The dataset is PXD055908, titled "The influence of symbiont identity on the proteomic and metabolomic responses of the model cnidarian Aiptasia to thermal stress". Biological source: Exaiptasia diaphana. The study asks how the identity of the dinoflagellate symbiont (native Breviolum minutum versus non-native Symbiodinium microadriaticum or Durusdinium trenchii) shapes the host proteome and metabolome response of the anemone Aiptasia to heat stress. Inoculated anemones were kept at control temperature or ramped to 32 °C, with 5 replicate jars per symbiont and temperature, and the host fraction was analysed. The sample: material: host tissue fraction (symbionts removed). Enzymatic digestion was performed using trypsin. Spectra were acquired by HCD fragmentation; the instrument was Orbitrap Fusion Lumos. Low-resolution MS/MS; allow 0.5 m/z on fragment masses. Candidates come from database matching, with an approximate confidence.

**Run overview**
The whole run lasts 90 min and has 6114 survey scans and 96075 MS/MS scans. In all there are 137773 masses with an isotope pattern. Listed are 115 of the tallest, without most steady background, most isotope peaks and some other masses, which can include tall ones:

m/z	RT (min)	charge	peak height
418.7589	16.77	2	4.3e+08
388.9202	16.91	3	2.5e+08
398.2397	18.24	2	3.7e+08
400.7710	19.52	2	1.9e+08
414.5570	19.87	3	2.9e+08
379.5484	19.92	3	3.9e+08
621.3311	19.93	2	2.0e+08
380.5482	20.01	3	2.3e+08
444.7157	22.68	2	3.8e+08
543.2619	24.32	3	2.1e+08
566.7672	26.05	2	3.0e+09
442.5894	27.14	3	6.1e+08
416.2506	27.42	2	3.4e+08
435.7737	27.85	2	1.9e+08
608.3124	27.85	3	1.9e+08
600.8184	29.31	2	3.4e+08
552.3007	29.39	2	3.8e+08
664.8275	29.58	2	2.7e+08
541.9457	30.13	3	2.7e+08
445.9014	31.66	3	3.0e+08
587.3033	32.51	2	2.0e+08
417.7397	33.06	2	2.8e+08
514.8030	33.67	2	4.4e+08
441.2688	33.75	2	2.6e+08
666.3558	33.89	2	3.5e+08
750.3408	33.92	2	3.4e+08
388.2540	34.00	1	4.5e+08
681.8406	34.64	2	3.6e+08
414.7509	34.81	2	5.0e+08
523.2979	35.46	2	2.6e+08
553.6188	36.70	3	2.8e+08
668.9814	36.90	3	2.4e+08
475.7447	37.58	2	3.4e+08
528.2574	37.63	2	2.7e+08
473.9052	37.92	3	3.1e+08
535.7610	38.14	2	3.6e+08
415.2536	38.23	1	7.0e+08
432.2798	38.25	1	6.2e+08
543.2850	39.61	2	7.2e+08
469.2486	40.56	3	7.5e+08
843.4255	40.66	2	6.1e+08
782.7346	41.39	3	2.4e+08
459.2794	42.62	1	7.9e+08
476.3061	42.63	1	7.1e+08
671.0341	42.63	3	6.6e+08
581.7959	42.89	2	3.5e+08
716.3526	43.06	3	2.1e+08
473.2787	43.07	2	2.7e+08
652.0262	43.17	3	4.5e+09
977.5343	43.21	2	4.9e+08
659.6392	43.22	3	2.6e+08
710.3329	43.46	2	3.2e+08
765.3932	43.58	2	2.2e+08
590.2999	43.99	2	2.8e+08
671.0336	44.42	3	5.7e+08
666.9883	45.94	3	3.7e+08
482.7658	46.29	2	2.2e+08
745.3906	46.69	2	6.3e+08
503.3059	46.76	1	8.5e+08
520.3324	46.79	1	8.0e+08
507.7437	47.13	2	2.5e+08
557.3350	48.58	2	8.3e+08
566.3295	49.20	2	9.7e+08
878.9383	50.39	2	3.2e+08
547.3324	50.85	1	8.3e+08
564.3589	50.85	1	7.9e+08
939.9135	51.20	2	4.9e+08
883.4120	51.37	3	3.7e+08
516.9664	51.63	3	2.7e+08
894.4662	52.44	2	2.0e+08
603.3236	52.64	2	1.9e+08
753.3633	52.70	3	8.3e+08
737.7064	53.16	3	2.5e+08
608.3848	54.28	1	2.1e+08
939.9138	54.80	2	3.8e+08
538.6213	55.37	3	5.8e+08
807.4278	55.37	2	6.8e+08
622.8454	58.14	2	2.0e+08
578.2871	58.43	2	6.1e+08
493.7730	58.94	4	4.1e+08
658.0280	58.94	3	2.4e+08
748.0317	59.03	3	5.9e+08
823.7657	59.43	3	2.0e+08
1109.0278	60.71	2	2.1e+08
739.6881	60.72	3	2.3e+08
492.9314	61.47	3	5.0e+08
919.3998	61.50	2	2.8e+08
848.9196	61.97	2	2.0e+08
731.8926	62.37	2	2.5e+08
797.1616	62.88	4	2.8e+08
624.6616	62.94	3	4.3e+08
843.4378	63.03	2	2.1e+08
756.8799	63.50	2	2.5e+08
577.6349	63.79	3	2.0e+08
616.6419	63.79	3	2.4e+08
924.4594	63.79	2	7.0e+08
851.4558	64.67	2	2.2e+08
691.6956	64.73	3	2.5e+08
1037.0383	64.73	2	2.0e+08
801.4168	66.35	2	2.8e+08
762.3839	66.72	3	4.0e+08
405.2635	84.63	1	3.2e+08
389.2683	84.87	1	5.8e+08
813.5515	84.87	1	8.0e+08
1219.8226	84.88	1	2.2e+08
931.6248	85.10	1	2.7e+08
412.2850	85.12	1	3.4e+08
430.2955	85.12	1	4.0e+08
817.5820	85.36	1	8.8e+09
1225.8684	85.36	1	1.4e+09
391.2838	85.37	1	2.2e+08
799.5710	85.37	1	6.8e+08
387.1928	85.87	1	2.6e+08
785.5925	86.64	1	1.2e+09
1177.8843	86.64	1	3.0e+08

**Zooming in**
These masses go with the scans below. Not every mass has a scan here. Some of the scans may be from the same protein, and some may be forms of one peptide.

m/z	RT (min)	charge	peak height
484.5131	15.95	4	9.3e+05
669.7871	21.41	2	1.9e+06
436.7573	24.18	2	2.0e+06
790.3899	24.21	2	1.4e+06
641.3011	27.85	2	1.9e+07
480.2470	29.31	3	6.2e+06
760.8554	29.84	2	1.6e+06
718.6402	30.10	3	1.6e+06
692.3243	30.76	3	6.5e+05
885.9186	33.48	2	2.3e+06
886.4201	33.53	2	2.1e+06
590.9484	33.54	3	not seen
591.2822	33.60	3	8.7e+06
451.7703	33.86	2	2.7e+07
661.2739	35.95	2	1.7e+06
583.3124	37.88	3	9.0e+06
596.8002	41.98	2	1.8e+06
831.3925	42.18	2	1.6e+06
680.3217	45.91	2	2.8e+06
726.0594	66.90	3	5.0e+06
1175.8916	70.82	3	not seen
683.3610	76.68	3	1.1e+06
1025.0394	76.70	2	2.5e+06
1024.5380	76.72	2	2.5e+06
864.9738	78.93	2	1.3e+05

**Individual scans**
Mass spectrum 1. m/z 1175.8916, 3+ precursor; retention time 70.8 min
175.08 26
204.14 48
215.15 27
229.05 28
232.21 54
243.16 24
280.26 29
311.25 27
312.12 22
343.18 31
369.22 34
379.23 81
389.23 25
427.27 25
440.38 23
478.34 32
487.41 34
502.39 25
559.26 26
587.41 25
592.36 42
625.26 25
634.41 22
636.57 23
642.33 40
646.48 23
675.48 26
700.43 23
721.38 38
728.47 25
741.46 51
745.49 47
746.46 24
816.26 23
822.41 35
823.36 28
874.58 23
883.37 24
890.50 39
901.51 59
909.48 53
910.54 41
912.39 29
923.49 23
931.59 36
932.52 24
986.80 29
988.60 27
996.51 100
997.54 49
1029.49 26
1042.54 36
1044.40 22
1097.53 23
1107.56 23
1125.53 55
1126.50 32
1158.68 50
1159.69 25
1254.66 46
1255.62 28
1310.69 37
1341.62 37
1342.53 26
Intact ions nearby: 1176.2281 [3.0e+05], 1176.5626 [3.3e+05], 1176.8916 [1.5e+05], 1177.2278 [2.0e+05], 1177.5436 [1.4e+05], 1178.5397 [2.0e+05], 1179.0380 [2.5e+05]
Match: LEPSLAYNVADLNLVENNTNSEESSTENVFGR
Probability correct: 90%
Other contenders: none found
Protein: Trafficking protein particle complex subunit 13 (A0A913WVM4)
Peaks accounted for: y9+ = 996.51 | y3+ = 379.23 | y10+ = 1125.53 | y2+ = 232.21 | y8+ = 909.48 | y9+ isotope = 997.54 | y11+ = 1254.66 | y5+ = 592.36 | y6+ = 721.38 | y12+ = 1341.62 | y7+ = 822.41 | y10+ isotope = 1126.50 | y4+ = 478.34 | y11+ isotope = 1255.62 | a2+ or y2-NH3+ = 215.15 | y1+ = 175.08 | y12+ isotope = 1342.53 | b4+ = 427.27 | y13++ = 728.47 | b11++ = 587.41 | b2+ = 243.16 | y10-H2O+ = 1107.56

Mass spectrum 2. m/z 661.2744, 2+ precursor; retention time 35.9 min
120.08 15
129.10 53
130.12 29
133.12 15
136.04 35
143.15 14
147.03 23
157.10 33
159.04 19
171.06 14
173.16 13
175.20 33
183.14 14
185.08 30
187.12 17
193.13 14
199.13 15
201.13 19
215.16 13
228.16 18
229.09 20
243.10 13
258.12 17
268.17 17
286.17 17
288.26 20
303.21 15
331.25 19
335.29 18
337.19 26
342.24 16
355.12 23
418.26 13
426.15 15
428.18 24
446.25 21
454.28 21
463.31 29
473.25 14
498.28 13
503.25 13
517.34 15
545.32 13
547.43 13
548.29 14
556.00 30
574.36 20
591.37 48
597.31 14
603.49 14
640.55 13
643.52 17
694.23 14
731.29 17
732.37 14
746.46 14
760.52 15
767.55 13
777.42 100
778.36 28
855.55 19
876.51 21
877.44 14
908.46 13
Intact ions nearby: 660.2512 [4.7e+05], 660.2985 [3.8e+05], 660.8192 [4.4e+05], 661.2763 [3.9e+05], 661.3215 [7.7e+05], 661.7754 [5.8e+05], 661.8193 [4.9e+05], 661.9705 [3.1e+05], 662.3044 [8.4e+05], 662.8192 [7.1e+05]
Match: (-17.03)-QSSC(+57.02)VWQQC(+57.02)R
Probability correct: 99%
Other contenders: none found
Protein: Uncharacterized protein (A0A913X7D0)
Peaks accounted for: y5+ = 777.42 | y4+ = 591.37 | y1-H2O+ = 157.10 | y1+ = 175.20 | y3+ = 463.31 | y5+ isotope = 778.36 | b4-H2O+ = 428.18 | b4+ = 446.25 | y6+ = 876.51 | y4-NH3+ = 574.36 | immonium W = 159.04 | y2+ = 335.29 | b6+ = 731.29 | b3-H2O+ = 268.17 | b3+ = 286.17 | a3+ = 258.12 | b2+ = 199.13 | a2+ = 171.06 | y6+ isotope = 877.44 | b5+ = 545.32 | a4+ = 418.26

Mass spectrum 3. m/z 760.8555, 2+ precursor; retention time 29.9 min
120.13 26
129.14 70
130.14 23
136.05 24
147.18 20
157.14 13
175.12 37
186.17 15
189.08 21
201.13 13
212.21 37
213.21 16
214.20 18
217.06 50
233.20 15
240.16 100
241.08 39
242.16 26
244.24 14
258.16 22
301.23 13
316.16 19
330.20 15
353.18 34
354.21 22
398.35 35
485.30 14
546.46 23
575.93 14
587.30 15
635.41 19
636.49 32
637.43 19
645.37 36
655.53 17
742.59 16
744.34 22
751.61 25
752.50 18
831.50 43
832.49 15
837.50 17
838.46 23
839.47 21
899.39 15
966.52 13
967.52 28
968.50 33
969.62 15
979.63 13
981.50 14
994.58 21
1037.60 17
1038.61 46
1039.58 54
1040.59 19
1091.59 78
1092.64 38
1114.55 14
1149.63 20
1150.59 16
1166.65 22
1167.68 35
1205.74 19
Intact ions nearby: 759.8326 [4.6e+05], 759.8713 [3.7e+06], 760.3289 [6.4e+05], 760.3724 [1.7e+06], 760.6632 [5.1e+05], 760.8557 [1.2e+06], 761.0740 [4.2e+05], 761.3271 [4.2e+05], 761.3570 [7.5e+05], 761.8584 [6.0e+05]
Match: SEVNPYSVC(+57.02)SPGPK
Probability correct: 99%
Other contenders: none found
Protein: Uncharacterized protein (A0A913X5H4)
Peaks accounted for: y10+ = 1091.59 | y1-H2O+ = 129.14 | b2+ = 217.06 | y8+ = 831.50 | y10+ isotope = 1092.64 | y6+ = 645.37 | y4+ = 398.35 | immonium Y = 136.05 | y10++ = 546.46 | y7+ = 744.34 | a2+ = 189.08 | y9+ = 994.58 | y1+ = 147.18 | b3+ = 316.16 | y11+ = 1205.74 | y8+ isotope = 832.49 | y2+ = 244.24 | y5+ = 485.30 | y3+ = 301.23

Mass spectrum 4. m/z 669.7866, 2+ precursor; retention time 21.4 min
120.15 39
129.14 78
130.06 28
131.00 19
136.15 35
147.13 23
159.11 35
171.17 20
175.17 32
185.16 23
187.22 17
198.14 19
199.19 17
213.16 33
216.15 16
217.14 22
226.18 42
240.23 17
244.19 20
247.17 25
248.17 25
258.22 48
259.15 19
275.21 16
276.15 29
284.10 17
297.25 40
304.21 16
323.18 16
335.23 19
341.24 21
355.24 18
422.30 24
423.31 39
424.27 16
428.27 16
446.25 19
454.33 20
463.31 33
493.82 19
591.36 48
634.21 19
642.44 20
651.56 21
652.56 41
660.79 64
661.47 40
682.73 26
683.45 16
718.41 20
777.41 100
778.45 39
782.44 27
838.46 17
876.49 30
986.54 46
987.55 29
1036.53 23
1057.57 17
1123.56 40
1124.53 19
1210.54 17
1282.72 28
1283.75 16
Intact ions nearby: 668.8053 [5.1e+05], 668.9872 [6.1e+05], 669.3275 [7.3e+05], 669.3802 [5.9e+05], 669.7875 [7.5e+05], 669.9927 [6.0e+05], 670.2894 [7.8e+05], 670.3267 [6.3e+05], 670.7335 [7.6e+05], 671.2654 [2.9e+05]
Compared with scan 2, the neutral mass is about 17.02 Da heavier. Shared peaks include scan 2's y1+, y2+, y3+, y4+, y5+ and y6+. Shifted by that mass: scan 2's b2+ to 216.15.
Match: QSSC(+57.02)VWQQC(+57.02)R
Probability correct: 99%
Other contenders: none found
Protein: Uncharacterized protein (A0A913X7D0)
Peaks accounted for: y5+ = 777.41 | parent-H2O++ = 660.79 | y4+ = 591.36 | b8-H2O+ = 986.54 | y8+ = 1123.56 | y5+ isotope = 778.45 | immonium W = 159.11 | y3+ = 463.31 | y1+ = 175.17 | y6+ = 876.49 | b8-H2O+ isotope = 987.55 | y7+ = 1036.53 | b2-H2O+ = 198.14 | y8+ isotope = 1124.53 | y2+ = 335.23 | b4-NH3+ or y3-NH3+ = 446.25 | y9+ = 1210.54 | b2+ = 216.15 | a3+ = 275.21

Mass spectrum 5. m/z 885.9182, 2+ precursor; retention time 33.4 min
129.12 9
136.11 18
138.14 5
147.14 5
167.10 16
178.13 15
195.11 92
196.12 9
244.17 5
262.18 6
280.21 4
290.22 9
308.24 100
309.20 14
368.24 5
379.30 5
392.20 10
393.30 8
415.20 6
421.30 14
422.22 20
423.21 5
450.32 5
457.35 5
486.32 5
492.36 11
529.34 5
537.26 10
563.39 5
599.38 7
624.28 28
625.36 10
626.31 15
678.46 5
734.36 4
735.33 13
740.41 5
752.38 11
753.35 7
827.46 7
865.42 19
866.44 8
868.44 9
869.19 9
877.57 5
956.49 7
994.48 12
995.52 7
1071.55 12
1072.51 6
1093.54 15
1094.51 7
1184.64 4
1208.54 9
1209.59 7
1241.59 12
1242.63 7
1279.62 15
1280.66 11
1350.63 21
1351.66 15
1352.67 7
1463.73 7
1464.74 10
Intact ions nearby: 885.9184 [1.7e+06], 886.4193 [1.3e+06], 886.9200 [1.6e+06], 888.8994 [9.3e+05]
Match: GHLIAADVELQSDC(+57.02)DK
Probability correct: 99%
Other contenders: none found
Protein: Uncharacterized protein (A0A913YNQ4)
Peaks accounted for: b3+ = 308.24 | b2+ = 195.11 | y5+ = 624.28 | y12+ = 1350.63 | y3+ = 422.22 | y7+ = 865.42 | a2+ = 167.10 | b2-NH3+ = 178.13 | y12+ isotope = 1351.66 | y9+ = 1093.54 | y11+ = 1279.62 | b4+ = 421.30 | y6-NH3+ = 735.33 | y8+ = 994.48 | y11+ isotope = 1280.66 | b5+ = 492.36 | y6+ = 752.38 | y5+ isotope = 625.36 | y4+ = 537.26 | b3-H2O+ = 290.22 | y1-H2O+ = 129.12 | y10+ = 1208.54 | y7+ isotope = 866.44 | y10+ isotope = 1209.59 | y13+ = 1463.73 | y8+ isotope = 995.52 | y9+ isotope = 1094.51 | y6+ isotope = 753.35 | y2+ = 262.18 | y1+ = 147.14 | b7+ = 678.46 | y2-H2O+ = 244.17 | y3+ isotope = 423.21 | b6+ = 563.39 | a3+ = 280.21 | y6-H2O+ = 734.36

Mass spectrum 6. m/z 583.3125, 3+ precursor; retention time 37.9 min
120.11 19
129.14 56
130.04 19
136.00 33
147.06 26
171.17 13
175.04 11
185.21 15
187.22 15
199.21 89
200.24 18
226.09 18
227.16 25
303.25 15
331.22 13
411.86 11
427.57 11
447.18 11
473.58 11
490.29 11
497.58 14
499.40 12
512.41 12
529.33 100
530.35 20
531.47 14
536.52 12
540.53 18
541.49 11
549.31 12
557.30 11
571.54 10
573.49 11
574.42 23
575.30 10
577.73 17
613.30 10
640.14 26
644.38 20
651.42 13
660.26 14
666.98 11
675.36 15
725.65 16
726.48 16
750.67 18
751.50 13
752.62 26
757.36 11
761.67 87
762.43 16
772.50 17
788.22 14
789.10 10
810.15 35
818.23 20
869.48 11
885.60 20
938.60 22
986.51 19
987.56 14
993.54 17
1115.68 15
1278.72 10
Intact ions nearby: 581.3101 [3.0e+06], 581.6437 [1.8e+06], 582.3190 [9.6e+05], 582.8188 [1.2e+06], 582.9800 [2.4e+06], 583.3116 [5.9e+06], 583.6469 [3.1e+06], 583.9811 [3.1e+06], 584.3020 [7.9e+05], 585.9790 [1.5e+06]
Match: LIATAYETLKDPEQR
Probability correct: 99%
Other contenders: none found
Protein: J domain-containing protein (A0A913WTT3)
Peaks accounted for: y4+ = 529.33 | a2+ = 199.21 | y13++ = 761.67 | immonium Y = 136.00 | y10++ = 640.14 | b2+ = 227.16 | y14++ = 818.23 | y5+ = 644.38 | y4+ isotope = 530.35 | y7+ = 885.60 | y8+ = 986.51 | parent-H2O+++ = 577.73 | y6+ = 772.50 | y9+ = 1115.68 | y11++ = 675.36 | y2+ = 303.25 | y8+ isotope = 987.56 | y1+ = 175.04 | y10+ = 1278.72

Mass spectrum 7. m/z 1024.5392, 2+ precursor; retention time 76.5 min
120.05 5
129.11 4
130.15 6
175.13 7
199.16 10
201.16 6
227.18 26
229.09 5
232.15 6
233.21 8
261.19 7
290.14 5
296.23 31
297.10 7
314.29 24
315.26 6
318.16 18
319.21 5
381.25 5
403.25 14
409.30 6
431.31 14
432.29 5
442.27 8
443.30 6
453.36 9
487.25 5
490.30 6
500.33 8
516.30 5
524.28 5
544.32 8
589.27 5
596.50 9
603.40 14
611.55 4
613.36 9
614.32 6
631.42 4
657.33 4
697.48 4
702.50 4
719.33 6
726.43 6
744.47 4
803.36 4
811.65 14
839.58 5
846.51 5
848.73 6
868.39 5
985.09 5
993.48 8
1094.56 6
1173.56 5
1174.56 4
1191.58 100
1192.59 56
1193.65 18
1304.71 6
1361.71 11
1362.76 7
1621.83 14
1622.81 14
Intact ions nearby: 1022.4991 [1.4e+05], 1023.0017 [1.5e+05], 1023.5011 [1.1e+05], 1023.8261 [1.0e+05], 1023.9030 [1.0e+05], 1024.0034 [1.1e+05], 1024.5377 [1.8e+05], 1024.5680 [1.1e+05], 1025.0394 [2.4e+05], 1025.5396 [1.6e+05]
Match: LLSLPYGLPTFQDIEEGR
Probability correct: 99%
Other contenders: none found
Protein: Plasminogen receptor (KT) (A0A913XYX2)
Peaks accounted for: y10+ = 1191.58 | y10+ isotope = 1192.59 | b3-H2O+ = 296.23 | b2+ = 227.18 | b3+ = 314.29 | y5+ = 603.40 | y14+ isotope = 1622.81 | y14+ = 1621.83 | y14++ = 811.65 | y12+ = 1361.71 | a2+ = 199.16 | y10++ = 596.50 | y8+ = 993.48 | y12+ isotope = 1362.76 | y1+ = 175.13 | y2+ = 232.15 | y9+ = 1094.56 | b7-H2O+ = 726.43 | b4-H2O+ = 409.30 | y4+ = 490.30 | y11+ = 1304.71 | b5+ = 524.28 | immonium F = 120.05 | y10-H2O+ = 1173.56 | b8-H2O+ = 839.58 | y7+ = 846.51 | b7+ = 744.47

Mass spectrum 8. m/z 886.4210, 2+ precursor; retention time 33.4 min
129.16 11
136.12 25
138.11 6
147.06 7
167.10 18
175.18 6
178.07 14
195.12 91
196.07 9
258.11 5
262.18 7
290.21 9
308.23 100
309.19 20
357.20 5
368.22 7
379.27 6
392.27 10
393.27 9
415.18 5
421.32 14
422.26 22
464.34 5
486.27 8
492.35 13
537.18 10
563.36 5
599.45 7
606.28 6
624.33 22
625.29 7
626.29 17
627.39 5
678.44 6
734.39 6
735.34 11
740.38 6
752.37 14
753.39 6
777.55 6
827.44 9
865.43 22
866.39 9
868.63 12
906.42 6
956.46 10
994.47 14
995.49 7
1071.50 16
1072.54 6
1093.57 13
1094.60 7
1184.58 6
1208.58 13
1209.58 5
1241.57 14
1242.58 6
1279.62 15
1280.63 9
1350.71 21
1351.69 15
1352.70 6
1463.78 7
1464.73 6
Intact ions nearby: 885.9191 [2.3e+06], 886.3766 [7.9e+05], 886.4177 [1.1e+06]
Match: GHLIAADVELQSDC(+57.02)DK via the M+1 peak
Probability correct: 99%
Other contenders: none found
Protein: Uncharacterized protein (A0A913YNQ4)
Peaks accounted for: b3+ = 308.23 | b2+ = 195.12 | y5+ = 624.33 | y7+ = 865.43 | y3+ = 422.26 | y12+ = 1350.71 | a2+ = 167.10 | y11+ = 1279.62 | y12+ isotope = 1351.69 | y8+ = 994.47 | y6+ = 752.37 | b4+ = 421.32 | b5+ = 492.35 | y9+ = 1093.57 | y10+ = 1208.58 | y1-H2O+ = 129.16 | y6-NH3+ = 735.34 | y4+ = 537.18 | y11+ isotope = 1280.63 | b3-H2O+ = 290.21 | y7+ isotope = 866.39 | y5+ isotope = 625.29 | y2+ = 262.18 | y1+ = 147.06 | y9+ isotope = 1094.60 | y8+ isotope = 995.49 | y13+ = 1463.78 | y6-H2O+ = 734.39 | y6+ isotope = 753.39 | b7+ = 678.44 | y13+ isotope = 1464.73 | b8+ = 777.55 | b9+ = 906.42 | y5-H2O+ = 606.28 | y10+ isotope = 1209.58 | a5+ = 464.34 | b6+ = 563.36

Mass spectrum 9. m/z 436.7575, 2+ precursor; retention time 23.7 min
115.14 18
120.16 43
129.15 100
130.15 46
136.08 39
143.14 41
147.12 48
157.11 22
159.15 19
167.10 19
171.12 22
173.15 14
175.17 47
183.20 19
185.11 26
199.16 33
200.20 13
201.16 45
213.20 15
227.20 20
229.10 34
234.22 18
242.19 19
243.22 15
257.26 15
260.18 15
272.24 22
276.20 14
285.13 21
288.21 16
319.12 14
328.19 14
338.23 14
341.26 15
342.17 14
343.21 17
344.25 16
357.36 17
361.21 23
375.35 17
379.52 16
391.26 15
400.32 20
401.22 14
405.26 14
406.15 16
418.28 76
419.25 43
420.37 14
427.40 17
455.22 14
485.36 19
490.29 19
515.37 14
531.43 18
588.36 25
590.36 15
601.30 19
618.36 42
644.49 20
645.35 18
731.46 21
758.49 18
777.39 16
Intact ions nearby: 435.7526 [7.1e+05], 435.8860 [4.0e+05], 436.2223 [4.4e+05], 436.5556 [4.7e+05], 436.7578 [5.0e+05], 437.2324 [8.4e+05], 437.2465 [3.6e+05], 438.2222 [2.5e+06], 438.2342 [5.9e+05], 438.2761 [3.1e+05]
Match: VEIIPSSK
Probability correct: 75%
Other contenders: none found
Protein: 60S ribosomal protein L18a (A0A913XNI8), if the peptide is right
Peaks accounted for: y1-H2O+ = 129.15 | y4+ = 418.28 | y1+ = 147.12 | a2+ = 201.16 | b2+ = 229.10 | y6+ = 644.49 | y5+ = 531.43 | y2+ = 234.22 | b4+ = 455.22

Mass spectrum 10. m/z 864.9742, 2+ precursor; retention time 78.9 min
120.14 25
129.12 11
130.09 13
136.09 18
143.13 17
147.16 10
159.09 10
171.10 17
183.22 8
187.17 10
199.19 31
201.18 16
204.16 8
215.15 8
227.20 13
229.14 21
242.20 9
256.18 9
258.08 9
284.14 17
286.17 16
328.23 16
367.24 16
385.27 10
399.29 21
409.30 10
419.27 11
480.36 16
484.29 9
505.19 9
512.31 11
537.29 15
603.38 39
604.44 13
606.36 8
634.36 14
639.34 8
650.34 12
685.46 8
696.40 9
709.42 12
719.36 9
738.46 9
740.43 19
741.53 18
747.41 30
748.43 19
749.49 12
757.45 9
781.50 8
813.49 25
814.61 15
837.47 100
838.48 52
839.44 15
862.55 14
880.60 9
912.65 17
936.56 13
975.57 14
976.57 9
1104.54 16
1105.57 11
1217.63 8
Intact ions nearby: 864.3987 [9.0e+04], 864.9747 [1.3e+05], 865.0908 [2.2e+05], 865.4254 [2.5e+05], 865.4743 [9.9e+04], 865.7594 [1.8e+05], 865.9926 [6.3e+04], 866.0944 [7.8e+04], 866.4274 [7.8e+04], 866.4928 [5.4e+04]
Match: LIGDLLELDPIQFDK
Probability correct: 99%
Other contenders: none found
Protein: Uncharacterized protein (A0A913YMS6)
Peaks accounted for: a2+ = 199.19 | y6+ = 747.41 | immonium F = 120.14 | b4+ = 399.29 | b3+ = 284.14 | y9+ = 1104.54 | y4+ = 537.29 | y8+ = 975.57 | y7+ = 862.55 | y1-NH3+ = 130.09 | b2+ = 227.20 | y5+ = 650.34 | y9+ isotope = 1105.57 | y1-H2O+ = 129.12 | b5+ = 512.31 | y1+ = 147.16 | y3+ = 409.30 | y8+ isotope = 976.57 | a3+ = 256.18 | a5+ = 484.29 | y10+ = 1217.63

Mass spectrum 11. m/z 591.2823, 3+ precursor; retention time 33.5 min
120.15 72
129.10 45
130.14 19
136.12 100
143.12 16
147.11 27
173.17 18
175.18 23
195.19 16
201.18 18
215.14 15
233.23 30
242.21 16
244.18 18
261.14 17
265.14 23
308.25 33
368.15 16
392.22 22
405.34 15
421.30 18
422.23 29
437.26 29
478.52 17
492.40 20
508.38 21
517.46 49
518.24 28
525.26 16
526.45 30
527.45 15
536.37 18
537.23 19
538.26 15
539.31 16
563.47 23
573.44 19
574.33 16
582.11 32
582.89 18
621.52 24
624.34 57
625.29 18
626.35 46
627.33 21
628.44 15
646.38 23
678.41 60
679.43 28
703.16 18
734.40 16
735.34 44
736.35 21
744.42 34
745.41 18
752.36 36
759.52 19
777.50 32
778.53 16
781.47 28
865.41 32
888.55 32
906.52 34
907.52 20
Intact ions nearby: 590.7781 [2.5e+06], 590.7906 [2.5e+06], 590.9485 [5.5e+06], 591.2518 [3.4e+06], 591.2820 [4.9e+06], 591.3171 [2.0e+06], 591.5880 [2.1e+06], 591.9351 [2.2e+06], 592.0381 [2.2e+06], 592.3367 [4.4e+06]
Match: GHLIAADVELQSDC(+57.02)DK via the M+1 peak
Probability correct: 99%
Other contenders: none found
Protein: Uncharacterized protein (A0A913YNQ4)
Peaks accounted for: b7+ = 678.41 | y5+ = 624.34 | y1-H2O+ = 129.10 | y6-NH3+ = 735.34 | y6+ = 752.36 | b9+ = 906.52 | b3+ = 308.25 | y7+ = 865.41 | b9-H2O+ = 888.55 | b8+ = 777.50 | y3+ = 422.23 | b7+ isotope = 679.43 | y1+ = 147.11 | b6+ = 563.47 | y6-NH3+ isotope = 736.35 | b5+ = 492.40 | b9+ isotope = 907.52 | y4+ = 537.23 | b8-H2O+ = 759.52 | y5+ isotope = 625.29 | b4+ = 421.30 | y2-H2O+ = 244.18 | b8+ isotope = 778.53 | b2+ = 195.19

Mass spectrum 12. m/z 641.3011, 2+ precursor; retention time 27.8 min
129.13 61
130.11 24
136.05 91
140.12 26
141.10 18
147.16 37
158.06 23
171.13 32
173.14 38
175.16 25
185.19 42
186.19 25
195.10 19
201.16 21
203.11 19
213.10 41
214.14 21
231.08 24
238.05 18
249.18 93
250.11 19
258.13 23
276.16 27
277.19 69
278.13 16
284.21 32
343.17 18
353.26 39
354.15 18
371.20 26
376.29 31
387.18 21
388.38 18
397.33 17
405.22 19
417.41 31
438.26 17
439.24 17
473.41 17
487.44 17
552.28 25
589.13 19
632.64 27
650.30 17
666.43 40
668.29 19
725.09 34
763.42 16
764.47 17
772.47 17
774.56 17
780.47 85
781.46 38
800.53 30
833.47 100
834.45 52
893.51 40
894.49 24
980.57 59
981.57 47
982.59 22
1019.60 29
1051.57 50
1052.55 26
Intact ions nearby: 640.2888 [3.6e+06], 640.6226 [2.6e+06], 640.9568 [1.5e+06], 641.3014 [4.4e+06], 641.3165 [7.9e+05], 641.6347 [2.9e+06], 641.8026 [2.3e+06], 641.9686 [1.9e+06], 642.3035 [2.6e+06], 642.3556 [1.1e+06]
Match: ETASLNNFEEK
Probability correct: 99%
Other contenders: none found
Protein: Uncharacterized protein (A0A913X7D0)
Peaks accounted for: y6+ = 780.47 | y1-H2O+ = 129.13 | y8+ = 980.57 | y9+ = 1051.57 | y8+ isotope = 981.57 | b2-H2O+ = 213.10 | y7+ = 893.51 | y5+ = 666.43 | y6+ isotope = 781.46 | y1+ = 147.16 | b3-H2O+ = 284.21 | y2+ = 276.16 | parent-H2O++ = 632.64 | y9+ isotope = 1052.55 | b4-H2O+ = 371.20 | y4+ = 552.28 | y7+ isotope = 894.49 | b2+ = 231.08 | y3+ = 405.22 | a2+ = 203.11 | y6-NH3+ = 763.42

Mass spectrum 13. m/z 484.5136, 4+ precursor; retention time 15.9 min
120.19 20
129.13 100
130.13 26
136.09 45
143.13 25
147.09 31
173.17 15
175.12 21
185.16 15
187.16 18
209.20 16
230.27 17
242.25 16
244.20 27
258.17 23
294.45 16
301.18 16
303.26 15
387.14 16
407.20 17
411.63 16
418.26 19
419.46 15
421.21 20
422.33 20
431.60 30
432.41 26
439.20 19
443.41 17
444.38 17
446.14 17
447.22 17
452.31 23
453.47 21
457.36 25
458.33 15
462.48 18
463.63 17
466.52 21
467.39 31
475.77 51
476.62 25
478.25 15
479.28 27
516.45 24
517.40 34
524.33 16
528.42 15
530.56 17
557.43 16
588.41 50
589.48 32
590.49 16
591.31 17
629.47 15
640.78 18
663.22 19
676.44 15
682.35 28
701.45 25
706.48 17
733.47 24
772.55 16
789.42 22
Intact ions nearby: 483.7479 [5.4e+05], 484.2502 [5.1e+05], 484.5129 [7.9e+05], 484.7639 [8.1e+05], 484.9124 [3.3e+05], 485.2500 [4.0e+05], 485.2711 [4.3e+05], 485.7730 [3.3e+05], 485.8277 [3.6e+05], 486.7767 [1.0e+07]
Match: VKTQAQTM(+15.99)STAALAVDRK
Probability correct: 99%
Other contenders: none found
Protein: Uncharacterized protein (A0A913X7D0)
Peaks accounted for: y1-H2O+ = 129.13 | y5+ = 588.41 | y4+ = 517.40 | y1+ = 147.09 | b4+ = 457.36 | y6+ = 701.45 | y10++ = 516.45 | y3+ = 418.26 | y7+ = 772.55 | b5+ = 528.42 | y2+ = 303.26

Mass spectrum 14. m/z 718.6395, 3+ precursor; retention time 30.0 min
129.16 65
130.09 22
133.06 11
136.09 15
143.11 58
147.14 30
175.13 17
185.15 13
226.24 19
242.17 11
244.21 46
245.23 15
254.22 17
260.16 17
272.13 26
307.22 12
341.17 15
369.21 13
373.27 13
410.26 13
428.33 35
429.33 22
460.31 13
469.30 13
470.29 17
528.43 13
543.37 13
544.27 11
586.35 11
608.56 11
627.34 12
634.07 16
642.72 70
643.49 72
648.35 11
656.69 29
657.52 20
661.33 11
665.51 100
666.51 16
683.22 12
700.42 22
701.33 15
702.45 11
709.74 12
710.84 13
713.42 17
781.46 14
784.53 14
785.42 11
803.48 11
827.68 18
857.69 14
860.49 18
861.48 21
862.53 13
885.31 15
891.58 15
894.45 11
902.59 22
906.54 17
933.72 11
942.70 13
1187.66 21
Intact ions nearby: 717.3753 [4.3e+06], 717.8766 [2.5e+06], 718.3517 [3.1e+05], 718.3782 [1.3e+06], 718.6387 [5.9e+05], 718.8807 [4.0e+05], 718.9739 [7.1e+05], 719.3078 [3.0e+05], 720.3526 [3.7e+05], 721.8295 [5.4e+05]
Match: C(+39.99)KNDSEC(+57.02)GADKC(+57.02)C(+57.02)VNLLK
Probability correct: 75%
Other contenders: none found
Protein: Uncharacterized protein (A0A913XK61), if the peptide is right
Peaks accounted for: y1-H2O+ = 129.16 | a2+ = 244.21 | y1+ = 147.14 | b2+ = 272.13 | y14++ = 827.68 | y4-NH3+ or b12+++ = 470.29 | b2-H2O+ = 254.22 | y7+ = 906.54 | y2+ = 260.16 | b15++ = 891.58 | y15++ = 885.31 | y4-H2O+ = 469.30 | y3+ = 373.27 | b3-NH3+ = 369.21 | y5+ = 586.35 | y2-H2O+ or b4-H2O++ = 242.17

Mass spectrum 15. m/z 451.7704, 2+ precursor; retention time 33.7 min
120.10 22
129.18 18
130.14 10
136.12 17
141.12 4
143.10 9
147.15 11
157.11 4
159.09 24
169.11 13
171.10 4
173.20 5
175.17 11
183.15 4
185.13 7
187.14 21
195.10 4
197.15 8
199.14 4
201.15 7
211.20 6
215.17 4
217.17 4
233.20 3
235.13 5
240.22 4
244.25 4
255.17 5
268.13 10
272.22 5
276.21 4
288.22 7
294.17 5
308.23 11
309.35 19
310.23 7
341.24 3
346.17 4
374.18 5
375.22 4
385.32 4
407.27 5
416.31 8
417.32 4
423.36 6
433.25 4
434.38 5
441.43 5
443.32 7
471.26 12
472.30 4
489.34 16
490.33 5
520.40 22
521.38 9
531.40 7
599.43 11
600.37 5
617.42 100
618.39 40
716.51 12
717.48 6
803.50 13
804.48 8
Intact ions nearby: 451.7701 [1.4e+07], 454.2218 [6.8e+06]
Match: VSVPPLYK
Probability correct: 99%
Other contenders: none found
Protein: 60S ribosomal protein L18a (A0A913XNI8)
Peaks accounted for: y5+ = 617.42 | y5+ isotope = 618.39 | a2+ = 159.09 | y4+ = 520.40 | b2+ = 187.14 | y5++ = 309.35 | y1-H2O+ = 129.18 | immonium Y = 136.12 | y7+ = 803.50 | b2-H2O+ = 169.11 | y6+ = 716.51 | y1+ = 147.15 | y5-H2O+ = 599.43 | b3-H2O+ = 268.13 | y4+ isotope = 521.38 | y7+ isotope = 804.48 | y2+ = 310.23 | y3+ = 423.36 | y6+ isotope = 717.48

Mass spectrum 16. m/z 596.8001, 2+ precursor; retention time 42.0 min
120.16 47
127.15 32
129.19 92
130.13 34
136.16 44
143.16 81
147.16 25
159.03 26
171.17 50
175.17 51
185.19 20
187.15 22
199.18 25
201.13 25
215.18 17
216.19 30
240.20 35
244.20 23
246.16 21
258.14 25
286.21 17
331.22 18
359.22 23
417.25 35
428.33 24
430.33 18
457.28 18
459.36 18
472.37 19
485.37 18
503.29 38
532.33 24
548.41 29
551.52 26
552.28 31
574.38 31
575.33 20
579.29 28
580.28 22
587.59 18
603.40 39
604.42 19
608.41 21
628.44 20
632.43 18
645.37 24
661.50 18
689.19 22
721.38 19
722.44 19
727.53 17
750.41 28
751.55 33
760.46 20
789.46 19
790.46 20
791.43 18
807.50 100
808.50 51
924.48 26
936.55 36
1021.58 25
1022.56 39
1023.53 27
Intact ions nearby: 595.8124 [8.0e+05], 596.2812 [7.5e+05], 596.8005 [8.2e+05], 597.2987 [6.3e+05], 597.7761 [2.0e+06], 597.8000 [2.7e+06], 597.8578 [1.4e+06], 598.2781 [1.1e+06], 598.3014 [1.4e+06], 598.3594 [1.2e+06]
Match: GLSQGFADLER
Probability correct: 99%
Other contenders: none found
Protein: Uncharacterized protein (A0A913X5H4)
Peaks accounted for: y7+ = 807.50 | a2+ = 143.16 | y1+ = 175.17 | y7+ isotope = 808.50 | b2+ = 171.17 | immonium F = 120.16 | y9+ = 1022.56 | y5+ = 603.40 | b3-H2O+ = 240.20 | y3+ = 417.25 | y6+ = 750.41 | y9+ isotope = 1023.53 | b3+ = 258.14 | y4+ = 532.33 | y7-NH3+ = 790.46 | y5+ isotope = 604.42 | y7-H2O+ = 789.46 | b7+ = 661.50 | y2-H2O+ = 286.21

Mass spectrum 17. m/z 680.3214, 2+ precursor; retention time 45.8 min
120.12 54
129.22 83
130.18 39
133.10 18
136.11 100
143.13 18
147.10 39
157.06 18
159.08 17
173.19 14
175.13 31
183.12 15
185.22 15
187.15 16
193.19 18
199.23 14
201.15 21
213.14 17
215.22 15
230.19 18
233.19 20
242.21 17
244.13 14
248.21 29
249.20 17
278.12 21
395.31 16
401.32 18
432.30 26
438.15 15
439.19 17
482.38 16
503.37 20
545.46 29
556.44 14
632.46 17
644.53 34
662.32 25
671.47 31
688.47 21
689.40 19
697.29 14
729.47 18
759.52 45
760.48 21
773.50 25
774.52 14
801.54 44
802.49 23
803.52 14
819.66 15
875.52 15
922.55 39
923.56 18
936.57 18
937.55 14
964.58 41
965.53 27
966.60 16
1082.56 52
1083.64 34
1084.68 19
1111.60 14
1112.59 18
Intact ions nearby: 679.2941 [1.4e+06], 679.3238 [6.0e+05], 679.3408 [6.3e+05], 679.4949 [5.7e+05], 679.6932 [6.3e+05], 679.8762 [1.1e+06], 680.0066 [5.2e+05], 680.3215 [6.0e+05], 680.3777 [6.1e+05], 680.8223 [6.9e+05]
Match: YNC(+57.02)YDVLGVTR
Probability correct: 99%
Other contenders: none found
Protein: J domain-containing protein (A0A913WTT3)
Peaks accounted for: y9+ = 1082.56 | y7+ = 759.52 | y8+ = 922.55 | y9+ isotope = 1083.64 | y6+ = 644.53 | parent-H2O++ = 671.47 | y1+ = 175.13 | y5+ = 545.46 | y4+ = 432.30 | b2+ = 278.12 | y7+ isotope = 760.48 | y8+ isotope = 923.56 | y1-H2O+ = 157.06 | b3+ = 438.15

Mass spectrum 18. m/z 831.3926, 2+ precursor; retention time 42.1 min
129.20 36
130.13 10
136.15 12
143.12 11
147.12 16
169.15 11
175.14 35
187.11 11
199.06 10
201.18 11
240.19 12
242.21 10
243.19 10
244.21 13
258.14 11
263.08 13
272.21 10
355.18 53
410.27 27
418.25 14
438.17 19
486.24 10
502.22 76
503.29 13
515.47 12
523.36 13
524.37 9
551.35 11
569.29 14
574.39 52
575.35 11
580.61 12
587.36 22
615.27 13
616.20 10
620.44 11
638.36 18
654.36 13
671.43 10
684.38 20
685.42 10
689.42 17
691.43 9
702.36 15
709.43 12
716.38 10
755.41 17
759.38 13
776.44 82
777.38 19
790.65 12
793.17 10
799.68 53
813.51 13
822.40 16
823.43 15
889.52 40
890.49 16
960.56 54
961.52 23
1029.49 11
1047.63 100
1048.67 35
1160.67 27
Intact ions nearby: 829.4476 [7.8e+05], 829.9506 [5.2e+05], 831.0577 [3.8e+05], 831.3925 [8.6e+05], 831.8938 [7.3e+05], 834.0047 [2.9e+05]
Match: (-17.03)-QQDM(+15.99)LSAISDGVKDR
Probability correct: 99%
Other contenders: none found
Protein: Uncharacterized protein (A0A913X7D0)
Peaks accounted for: y10+ = 1047.63 | y7+ = 776.44 | b4+ = 502.22 | y9+ = 960.56 | b3+ = 355.18 | y5+ = 574.39 | y8+ = 889.52 | y1+ = 175.14 | y10+ isotope = 1048.67 | y11+ = 1160.67 | y9+ isotope = 961.52 | a5+ = 587.36 | b6-H2O+ = 684.38 | y7+ isotope = 777.38 | y6+ = 689.42 | b7-H2O+ = 755.41 | y8+ isotope = 890.49 | parent-H2O++ = 822.40 | b6+ = 702.36 | y3+ = 418.25 | b5+ = 615.27 | y12++ = 654.36 | b4+ isotope = 503.29 | y7-NH3+ = 759.38 | b2+ = 240.19 | y5+ isotope = 575.35 | b6-H2O+ isotope = 685.42 | y6-H2O+ = 671.43 | y2-H2O+ = 272.21

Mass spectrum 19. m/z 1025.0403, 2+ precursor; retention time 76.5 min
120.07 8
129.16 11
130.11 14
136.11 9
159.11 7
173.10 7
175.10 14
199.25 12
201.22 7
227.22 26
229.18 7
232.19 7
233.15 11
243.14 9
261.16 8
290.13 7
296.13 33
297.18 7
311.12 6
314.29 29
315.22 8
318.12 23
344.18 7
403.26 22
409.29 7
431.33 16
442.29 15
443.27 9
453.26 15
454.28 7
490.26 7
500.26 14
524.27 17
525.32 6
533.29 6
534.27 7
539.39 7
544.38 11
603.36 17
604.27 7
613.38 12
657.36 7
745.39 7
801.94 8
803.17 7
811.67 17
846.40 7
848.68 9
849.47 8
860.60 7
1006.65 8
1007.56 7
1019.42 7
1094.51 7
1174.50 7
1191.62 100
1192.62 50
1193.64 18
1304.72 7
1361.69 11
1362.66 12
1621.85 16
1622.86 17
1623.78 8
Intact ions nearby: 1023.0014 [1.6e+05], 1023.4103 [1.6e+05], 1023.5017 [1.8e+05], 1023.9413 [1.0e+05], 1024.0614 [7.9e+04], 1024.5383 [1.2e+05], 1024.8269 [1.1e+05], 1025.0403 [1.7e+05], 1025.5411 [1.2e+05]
Match: LLSLPYGLPTFQDIEEGR via the M+1 peak
Probability correct: 99%
Other contenders: none found
Protein: Plasminogen receptor (KT) (A0A913XYX2)
Peaks accounted for: y10+ = 1191.62 | y10+ isotope = 1192.62 | b3-H2O+ = 296.13 | b3+ = 314.29 | b2+ = 227.22 | y14++ = 811.67 | y14+ isotope = 1622.86 | y5+ = 603.36 | b5+ = 524.27 | y14+ = 1621.85 | y1+ = 175.10 | a2+ = 199.25 | y12+ = 1361.69 | immonium Y = 136.11 | immonium F = 120.07 | y11+ = 1304.72 | b4-H2O+ = 409.29 | y5+ isotope = 604.27 | y9+ = 1094.51 | y10-NH3+ = 1174.50 | y7+ = 846.40 | y4+ = 490.26 | y2+ = 232.19 | y3-NH3+ = 344.18 | b5+ isotope = 525.32

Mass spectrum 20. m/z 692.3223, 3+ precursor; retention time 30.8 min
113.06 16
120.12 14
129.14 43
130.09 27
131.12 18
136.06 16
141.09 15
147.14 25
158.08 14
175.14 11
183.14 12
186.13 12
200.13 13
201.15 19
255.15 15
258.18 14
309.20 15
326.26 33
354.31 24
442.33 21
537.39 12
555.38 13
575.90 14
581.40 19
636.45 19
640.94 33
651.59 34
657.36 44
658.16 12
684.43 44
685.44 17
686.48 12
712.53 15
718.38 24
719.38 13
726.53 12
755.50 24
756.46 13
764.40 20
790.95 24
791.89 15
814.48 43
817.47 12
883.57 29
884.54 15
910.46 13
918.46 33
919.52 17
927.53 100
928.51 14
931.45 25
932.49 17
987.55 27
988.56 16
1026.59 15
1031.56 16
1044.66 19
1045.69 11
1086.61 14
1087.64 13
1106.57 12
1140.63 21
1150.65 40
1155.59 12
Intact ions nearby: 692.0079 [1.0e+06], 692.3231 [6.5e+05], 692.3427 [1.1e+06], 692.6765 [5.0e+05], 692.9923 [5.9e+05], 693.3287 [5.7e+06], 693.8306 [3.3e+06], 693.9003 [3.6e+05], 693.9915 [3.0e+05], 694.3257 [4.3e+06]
Match: RGLDQSC(+57.02)NLISLHGC(+57.02)GC(+57.02)K
Probability correct: 99%
Other contenders: none found
Protein: Uncharacterized protein (A0A913XK61)
Peaks accounted for: b6+ = 657.36 | a1+ or y1-H2O+ = 129.14 | y8+ = 918.46 | b8+ or y16++ = 931.45 | y1+ = 147.14 | y6+ = 718.38 | b4+ = 442.33 | b9+ = 1044.66 | y5+ = 581.40 | y8+ isotope = 919.52 | y9+ = 1031.56 | y6+ isotope = 719.38 | b7+ or y14++ = 817.47 | a2+ = 186.13 | b6+ isotope = 658.16 | b9+ isotope = 1045.69

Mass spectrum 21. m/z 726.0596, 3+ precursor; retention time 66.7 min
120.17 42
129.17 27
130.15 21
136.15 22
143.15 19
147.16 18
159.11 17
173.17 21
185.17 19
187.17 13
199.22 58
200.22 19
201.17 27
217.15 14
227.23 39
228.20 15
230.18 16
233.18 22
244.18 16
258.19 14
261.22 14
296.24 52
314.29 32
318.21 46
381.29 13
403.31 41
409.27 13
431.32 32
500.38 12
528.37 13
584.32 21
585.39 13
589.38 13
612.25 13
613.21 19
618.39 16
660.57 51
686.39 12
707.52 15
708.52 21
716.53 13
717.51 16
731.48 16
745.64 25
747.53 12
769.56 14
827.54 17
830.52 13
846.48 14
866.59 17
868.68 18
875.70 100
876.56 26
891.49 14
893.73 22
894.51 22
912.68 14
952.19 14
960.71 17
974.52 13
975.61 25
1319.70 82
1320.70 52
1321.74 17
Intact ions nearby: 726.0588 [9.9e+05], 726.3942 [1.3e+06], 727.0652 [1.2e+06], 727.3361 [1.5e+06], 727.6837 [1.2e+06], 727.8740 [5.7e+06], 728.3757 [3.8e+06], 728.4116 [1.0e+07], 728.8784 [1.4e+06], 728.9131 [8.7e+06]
Compared with scan 7, this peptide measures about 128.09 Da heavier. Shared peaks include scan 7's b2+ and b3+. Moved by the same mass, divided by the ion's charge: scan 7's y4+ to 618.39 (y5+ here), y5+ to 731.48 (y6+ here), y7+ to 974.52 (y8+ here), y10+ to 1319.70 (y11+ here), y10++ to 660.57 (y11++ here).
Match: LLSLPYGLPTFQDIEEGRK
Probability correct: 99%
Other contenders: none found
Protein: Plasminogen receptor (KT) (A0A913XYX2)
Peaks accounted for: y15++ = 875.70 | y11+ = 1319.70 | a2+ = 199.22 | y11+ isotope = 1320.70 | b3-H2O+ = 296.24 | y11++ = 660.57 | immonium F = 120.17 | b2+ = 227.23 | b3+ = 314.29 | y1-H2O+ = 129.17 | y13++ = 745.64 | y17++ = 975.61 | immonium Y = 136.15 | y15+++ = 584.32 | y1+ = 147.16 | y15-H2O++ = 866.59 | y5+ = 618.39 | y6+ = 731.48 | y7+ = 846.48 | y10++ = 612.25 | y8+ = 974.52 | b10++ = 528.37 | b4-H2O+ = 409.27

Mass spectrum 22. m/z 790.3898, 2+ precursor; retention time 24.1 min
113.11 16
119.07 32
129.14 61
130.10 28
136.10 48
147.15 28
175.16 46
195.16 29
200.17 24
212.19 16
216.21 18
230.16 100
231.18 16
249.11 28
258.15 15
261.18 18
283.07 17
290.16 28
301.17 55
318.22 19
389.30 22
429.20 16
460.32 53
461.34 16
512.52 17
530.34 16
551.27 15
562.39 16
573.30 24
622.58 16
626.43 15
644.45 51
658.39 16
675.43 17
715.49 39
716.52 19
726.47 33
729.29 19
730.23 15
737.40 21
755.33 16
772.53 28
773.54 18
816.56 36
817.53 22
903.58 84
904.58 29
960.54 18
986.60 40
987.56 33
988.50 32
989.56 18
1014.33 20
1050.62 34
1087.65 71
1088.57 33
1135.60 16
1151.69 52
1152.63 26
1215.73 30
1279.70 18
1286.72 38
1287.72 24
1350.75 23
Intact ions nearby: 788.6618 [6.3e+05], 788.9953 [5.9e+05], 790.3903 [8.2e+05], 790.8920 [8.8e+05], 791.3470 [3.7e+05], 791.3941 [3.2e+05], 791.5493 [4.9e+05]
Match: TQAQTM(+15.99)STAALAVDR
Probability correct: 99%
Other contenders: none found
Protein: Uncharacterized protein (A0A913X7D0)
Peaks accounted for: b2+ = 230.16 | y9+ = 903.58 | b3+ = 301.17 | y4+ = 460.32 | y11+ = 1151.69 | y6+ = 644.45 | y1+ = 175.16 | y7+ = 715.49 | y8+ = 816.56 | y10+ = 1050.62 | y9+ isotope = 904.58 | y2+ = 290.16 | y11+ isotope = 1152.63 | y5+ = 573.30 | y13+ = 1350.75 | y3+ = 389.30 | y8+ isotope = 817.53 | y7+ isotope = 716.52 | y12+ = 1279.70 | y4+ isotope = 461.34 | b2-H2O+ = 212.19 | b4+ = 429.20 | b5+ = 530.34 | y6-H2O+ = 626.43

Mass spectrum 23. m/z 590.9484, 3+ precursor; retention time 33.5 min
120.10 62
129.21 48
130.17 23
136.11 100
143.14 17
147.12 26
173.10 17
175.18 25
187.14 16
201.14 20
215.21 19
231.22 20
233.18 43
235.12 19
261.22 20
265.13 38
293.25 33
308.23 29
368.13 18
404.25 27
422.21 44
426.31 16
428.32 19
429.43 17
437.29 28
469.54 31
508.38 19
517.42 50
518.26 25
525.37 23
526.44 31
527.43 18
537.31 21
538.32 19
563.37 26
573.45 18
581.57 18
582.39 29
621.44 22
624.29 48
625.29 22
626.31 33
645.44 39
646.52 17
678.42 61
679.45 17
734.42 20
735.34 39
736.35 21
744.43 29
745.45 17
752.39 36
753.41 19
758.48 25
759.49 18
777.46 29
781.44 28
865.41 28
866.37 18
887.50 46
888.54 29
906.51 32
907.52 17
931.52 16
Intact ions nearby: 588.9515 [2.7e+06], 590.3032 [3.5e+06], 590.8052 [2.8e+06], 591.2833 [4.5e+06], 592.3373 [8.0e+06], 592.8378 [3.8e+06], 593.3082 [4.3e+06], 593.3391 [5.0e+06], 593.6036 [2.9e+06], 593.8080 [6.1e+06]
Same neutral mass as scan 5, in a different charge state and at about the same time. The peaks in common include scan 5's b6+, b7+, y1+, y3+, y4+, y5+, y6+ and y7+.
Match: GHLIAADVELQSDC(+57.02)DK
Probability correct: 99%
Other contenders: none found
Protein: Uncharacterized protein (A0A913YNQ4)
Peaks accounted for: b7+ = 678.42 | y1-H2O+ = 129.21 | y5+ = 624.29 | y3+ = 422.21 | y6-NH3+ = 735.34 | y6+ = 752.39 | b9+ = 906.51 | b3+ = 308.23 | b8+ = 777.46 | y7+ = 865.41 | y1+ = 147.12 | b6+ = 563.37 | y5+ isotope = 625.29 | y4+ = 537.31 | y6-NH3+ isotope = 736.35 | y6+ isotope = 753.41 | y7+ isotope = 866.37 | b7+ isotope = 679.45 | b9+ isotope = 907.52

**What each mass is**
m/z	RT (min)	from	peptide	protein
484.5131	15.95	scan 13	VKTQAQTM(+15.99)STAALAVDRK	Uncharacterized protein (A0A913X7D0)
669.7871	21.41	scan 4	QSSC(+57.02)VWQQC(+57.02)R	Uncharacterized protein (A0A913X7D0)
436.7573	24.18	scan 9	VEIIPSSK (uncertain)	60S ribosomal protein L18a (A0A913XNI8), if the peptide is right
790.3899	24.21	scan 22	TQAQTM(+15.99)STAALAVDR	Uncharacterized protein (A0A913X7D0)
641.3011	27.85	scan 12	ETASLNNFEEK	Uncharacterized protein (A0A913X7D0)
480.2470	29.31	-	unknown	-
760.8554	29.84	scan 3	SEVNPYSVC(+57.02)SPGPK	Uncharacterized protein (A0A913X5H4)
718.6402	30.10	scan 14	C(+39.99)KNDSEC(+57.02)GADKC(+57.02)C(+57.02)VNLLK (uncertain)	Uncharacterized protein (A0A913XK61), if the peptide is right
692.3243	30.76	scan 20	RGLDQSC(+57.02)NLISLHGC(+57.02)GC(+57.02)K	Uncharacterized protein (A0A913XK61)
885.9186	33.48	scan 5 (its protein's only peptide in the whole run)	GHLIAADVELQSDC(+57.02)DK	Uncharacterized protein (A0A913YNQ4) (rests on one peptide)
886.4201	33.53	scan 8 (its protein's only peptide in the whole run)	GHLIAADVELQSDC(+57.02)DK via the M+1 peak	Uncharacterized protein (A0A913YNQ4) (rests on one peptide)
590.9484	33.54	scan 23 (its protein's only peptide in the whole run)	GHLIAADVELQSDC(+57.02)DK	Uncharacterized protein (A0A913YNQ4) (rests on one peptide)
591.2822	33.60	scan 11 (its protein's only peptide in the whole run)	GHLIAADVELQSDC(+57.02)DK via the M+1 peak	Uncharacterized protein (A0A913YNQ4) (rests on one peptide)
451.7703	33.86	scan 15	VSVPPLYK	60S ribosomal protein L18a (A0A913XNI8)
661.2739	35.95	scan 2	(-17.03)-QSSC(+57.02)VWQQC(+57.02)R	Uncharacterized protein (A0A913X7D0)
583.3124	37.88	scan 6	LIATAYETLKDPEQR	J domain-containing protein (A0A913WTT3)
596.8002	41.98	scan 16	GLSQGFADLER	Uncharacterized protein (A0A913X5H4)
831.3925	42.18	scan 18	(-17.03)-QQDM(+15.99)LSAISDGVKDR	Uncharacterized protein (A0A913X7D0)
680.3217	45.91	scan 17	YNC(+57.02)YDVLGVTR	J domain-containing protein (A0A913WTT3)
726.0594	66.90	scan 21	LLSLPYGLPTFQDIEEGRK	Plasminogen receptor (KT) (A0A913XYX2)
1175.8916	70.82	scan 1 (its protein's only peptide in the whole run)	LEPSLAYNVADLNLVENNTNSEESSTENVFGR	Trafficking protein particle complex subunit 13 (A0A913WVM4) (rests on one peptide)
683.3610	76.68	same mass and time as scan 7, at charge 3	LLSLPYGLPTFQDIEEGR	Plasminogen receptor (KT) (A0A913XYX2)
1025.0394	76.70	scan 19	LLSLPYGLPTFQDIEEGR via the M+1 peak	Plasminogen receptor (KT) (A0A913XYX2)
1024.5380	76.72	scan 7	LLSLPYGLPTFQDIEEGR	Plasminogen receptor (KT) (A0A913XYX2)
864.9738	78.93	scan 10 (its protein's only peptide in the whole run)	LIGDLLELDPIQFDK	Uncharacterized protein (A0A913YMS6) (rests on one peptide)

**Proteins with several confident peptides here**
- Scans 2, 4, 12, 13, 18 and 22: 5 peptides of Uncharacterized protein (A0A913X7D0). These scans cover residues 74-102, 119-128 and 134-148 of its 221 residues.
- Scans 3 and 16: 2 peptides of Uncharacterized protein (A0A913X5H4). These scans cover residues 790-800 and 995-1008 of its 1136 residues.
- Scans 6 and 17: 2 peptides of J domain-containing protein (A0A913WTT3). These scans cover residues 33-43 and 80-94 of its 336 residues.
- Scans 7, 19 and 21: 2 peptides of Plasminogen receptor (KT) (A0A913XYX2). These scans cover residues 120-138 of its 146 residues.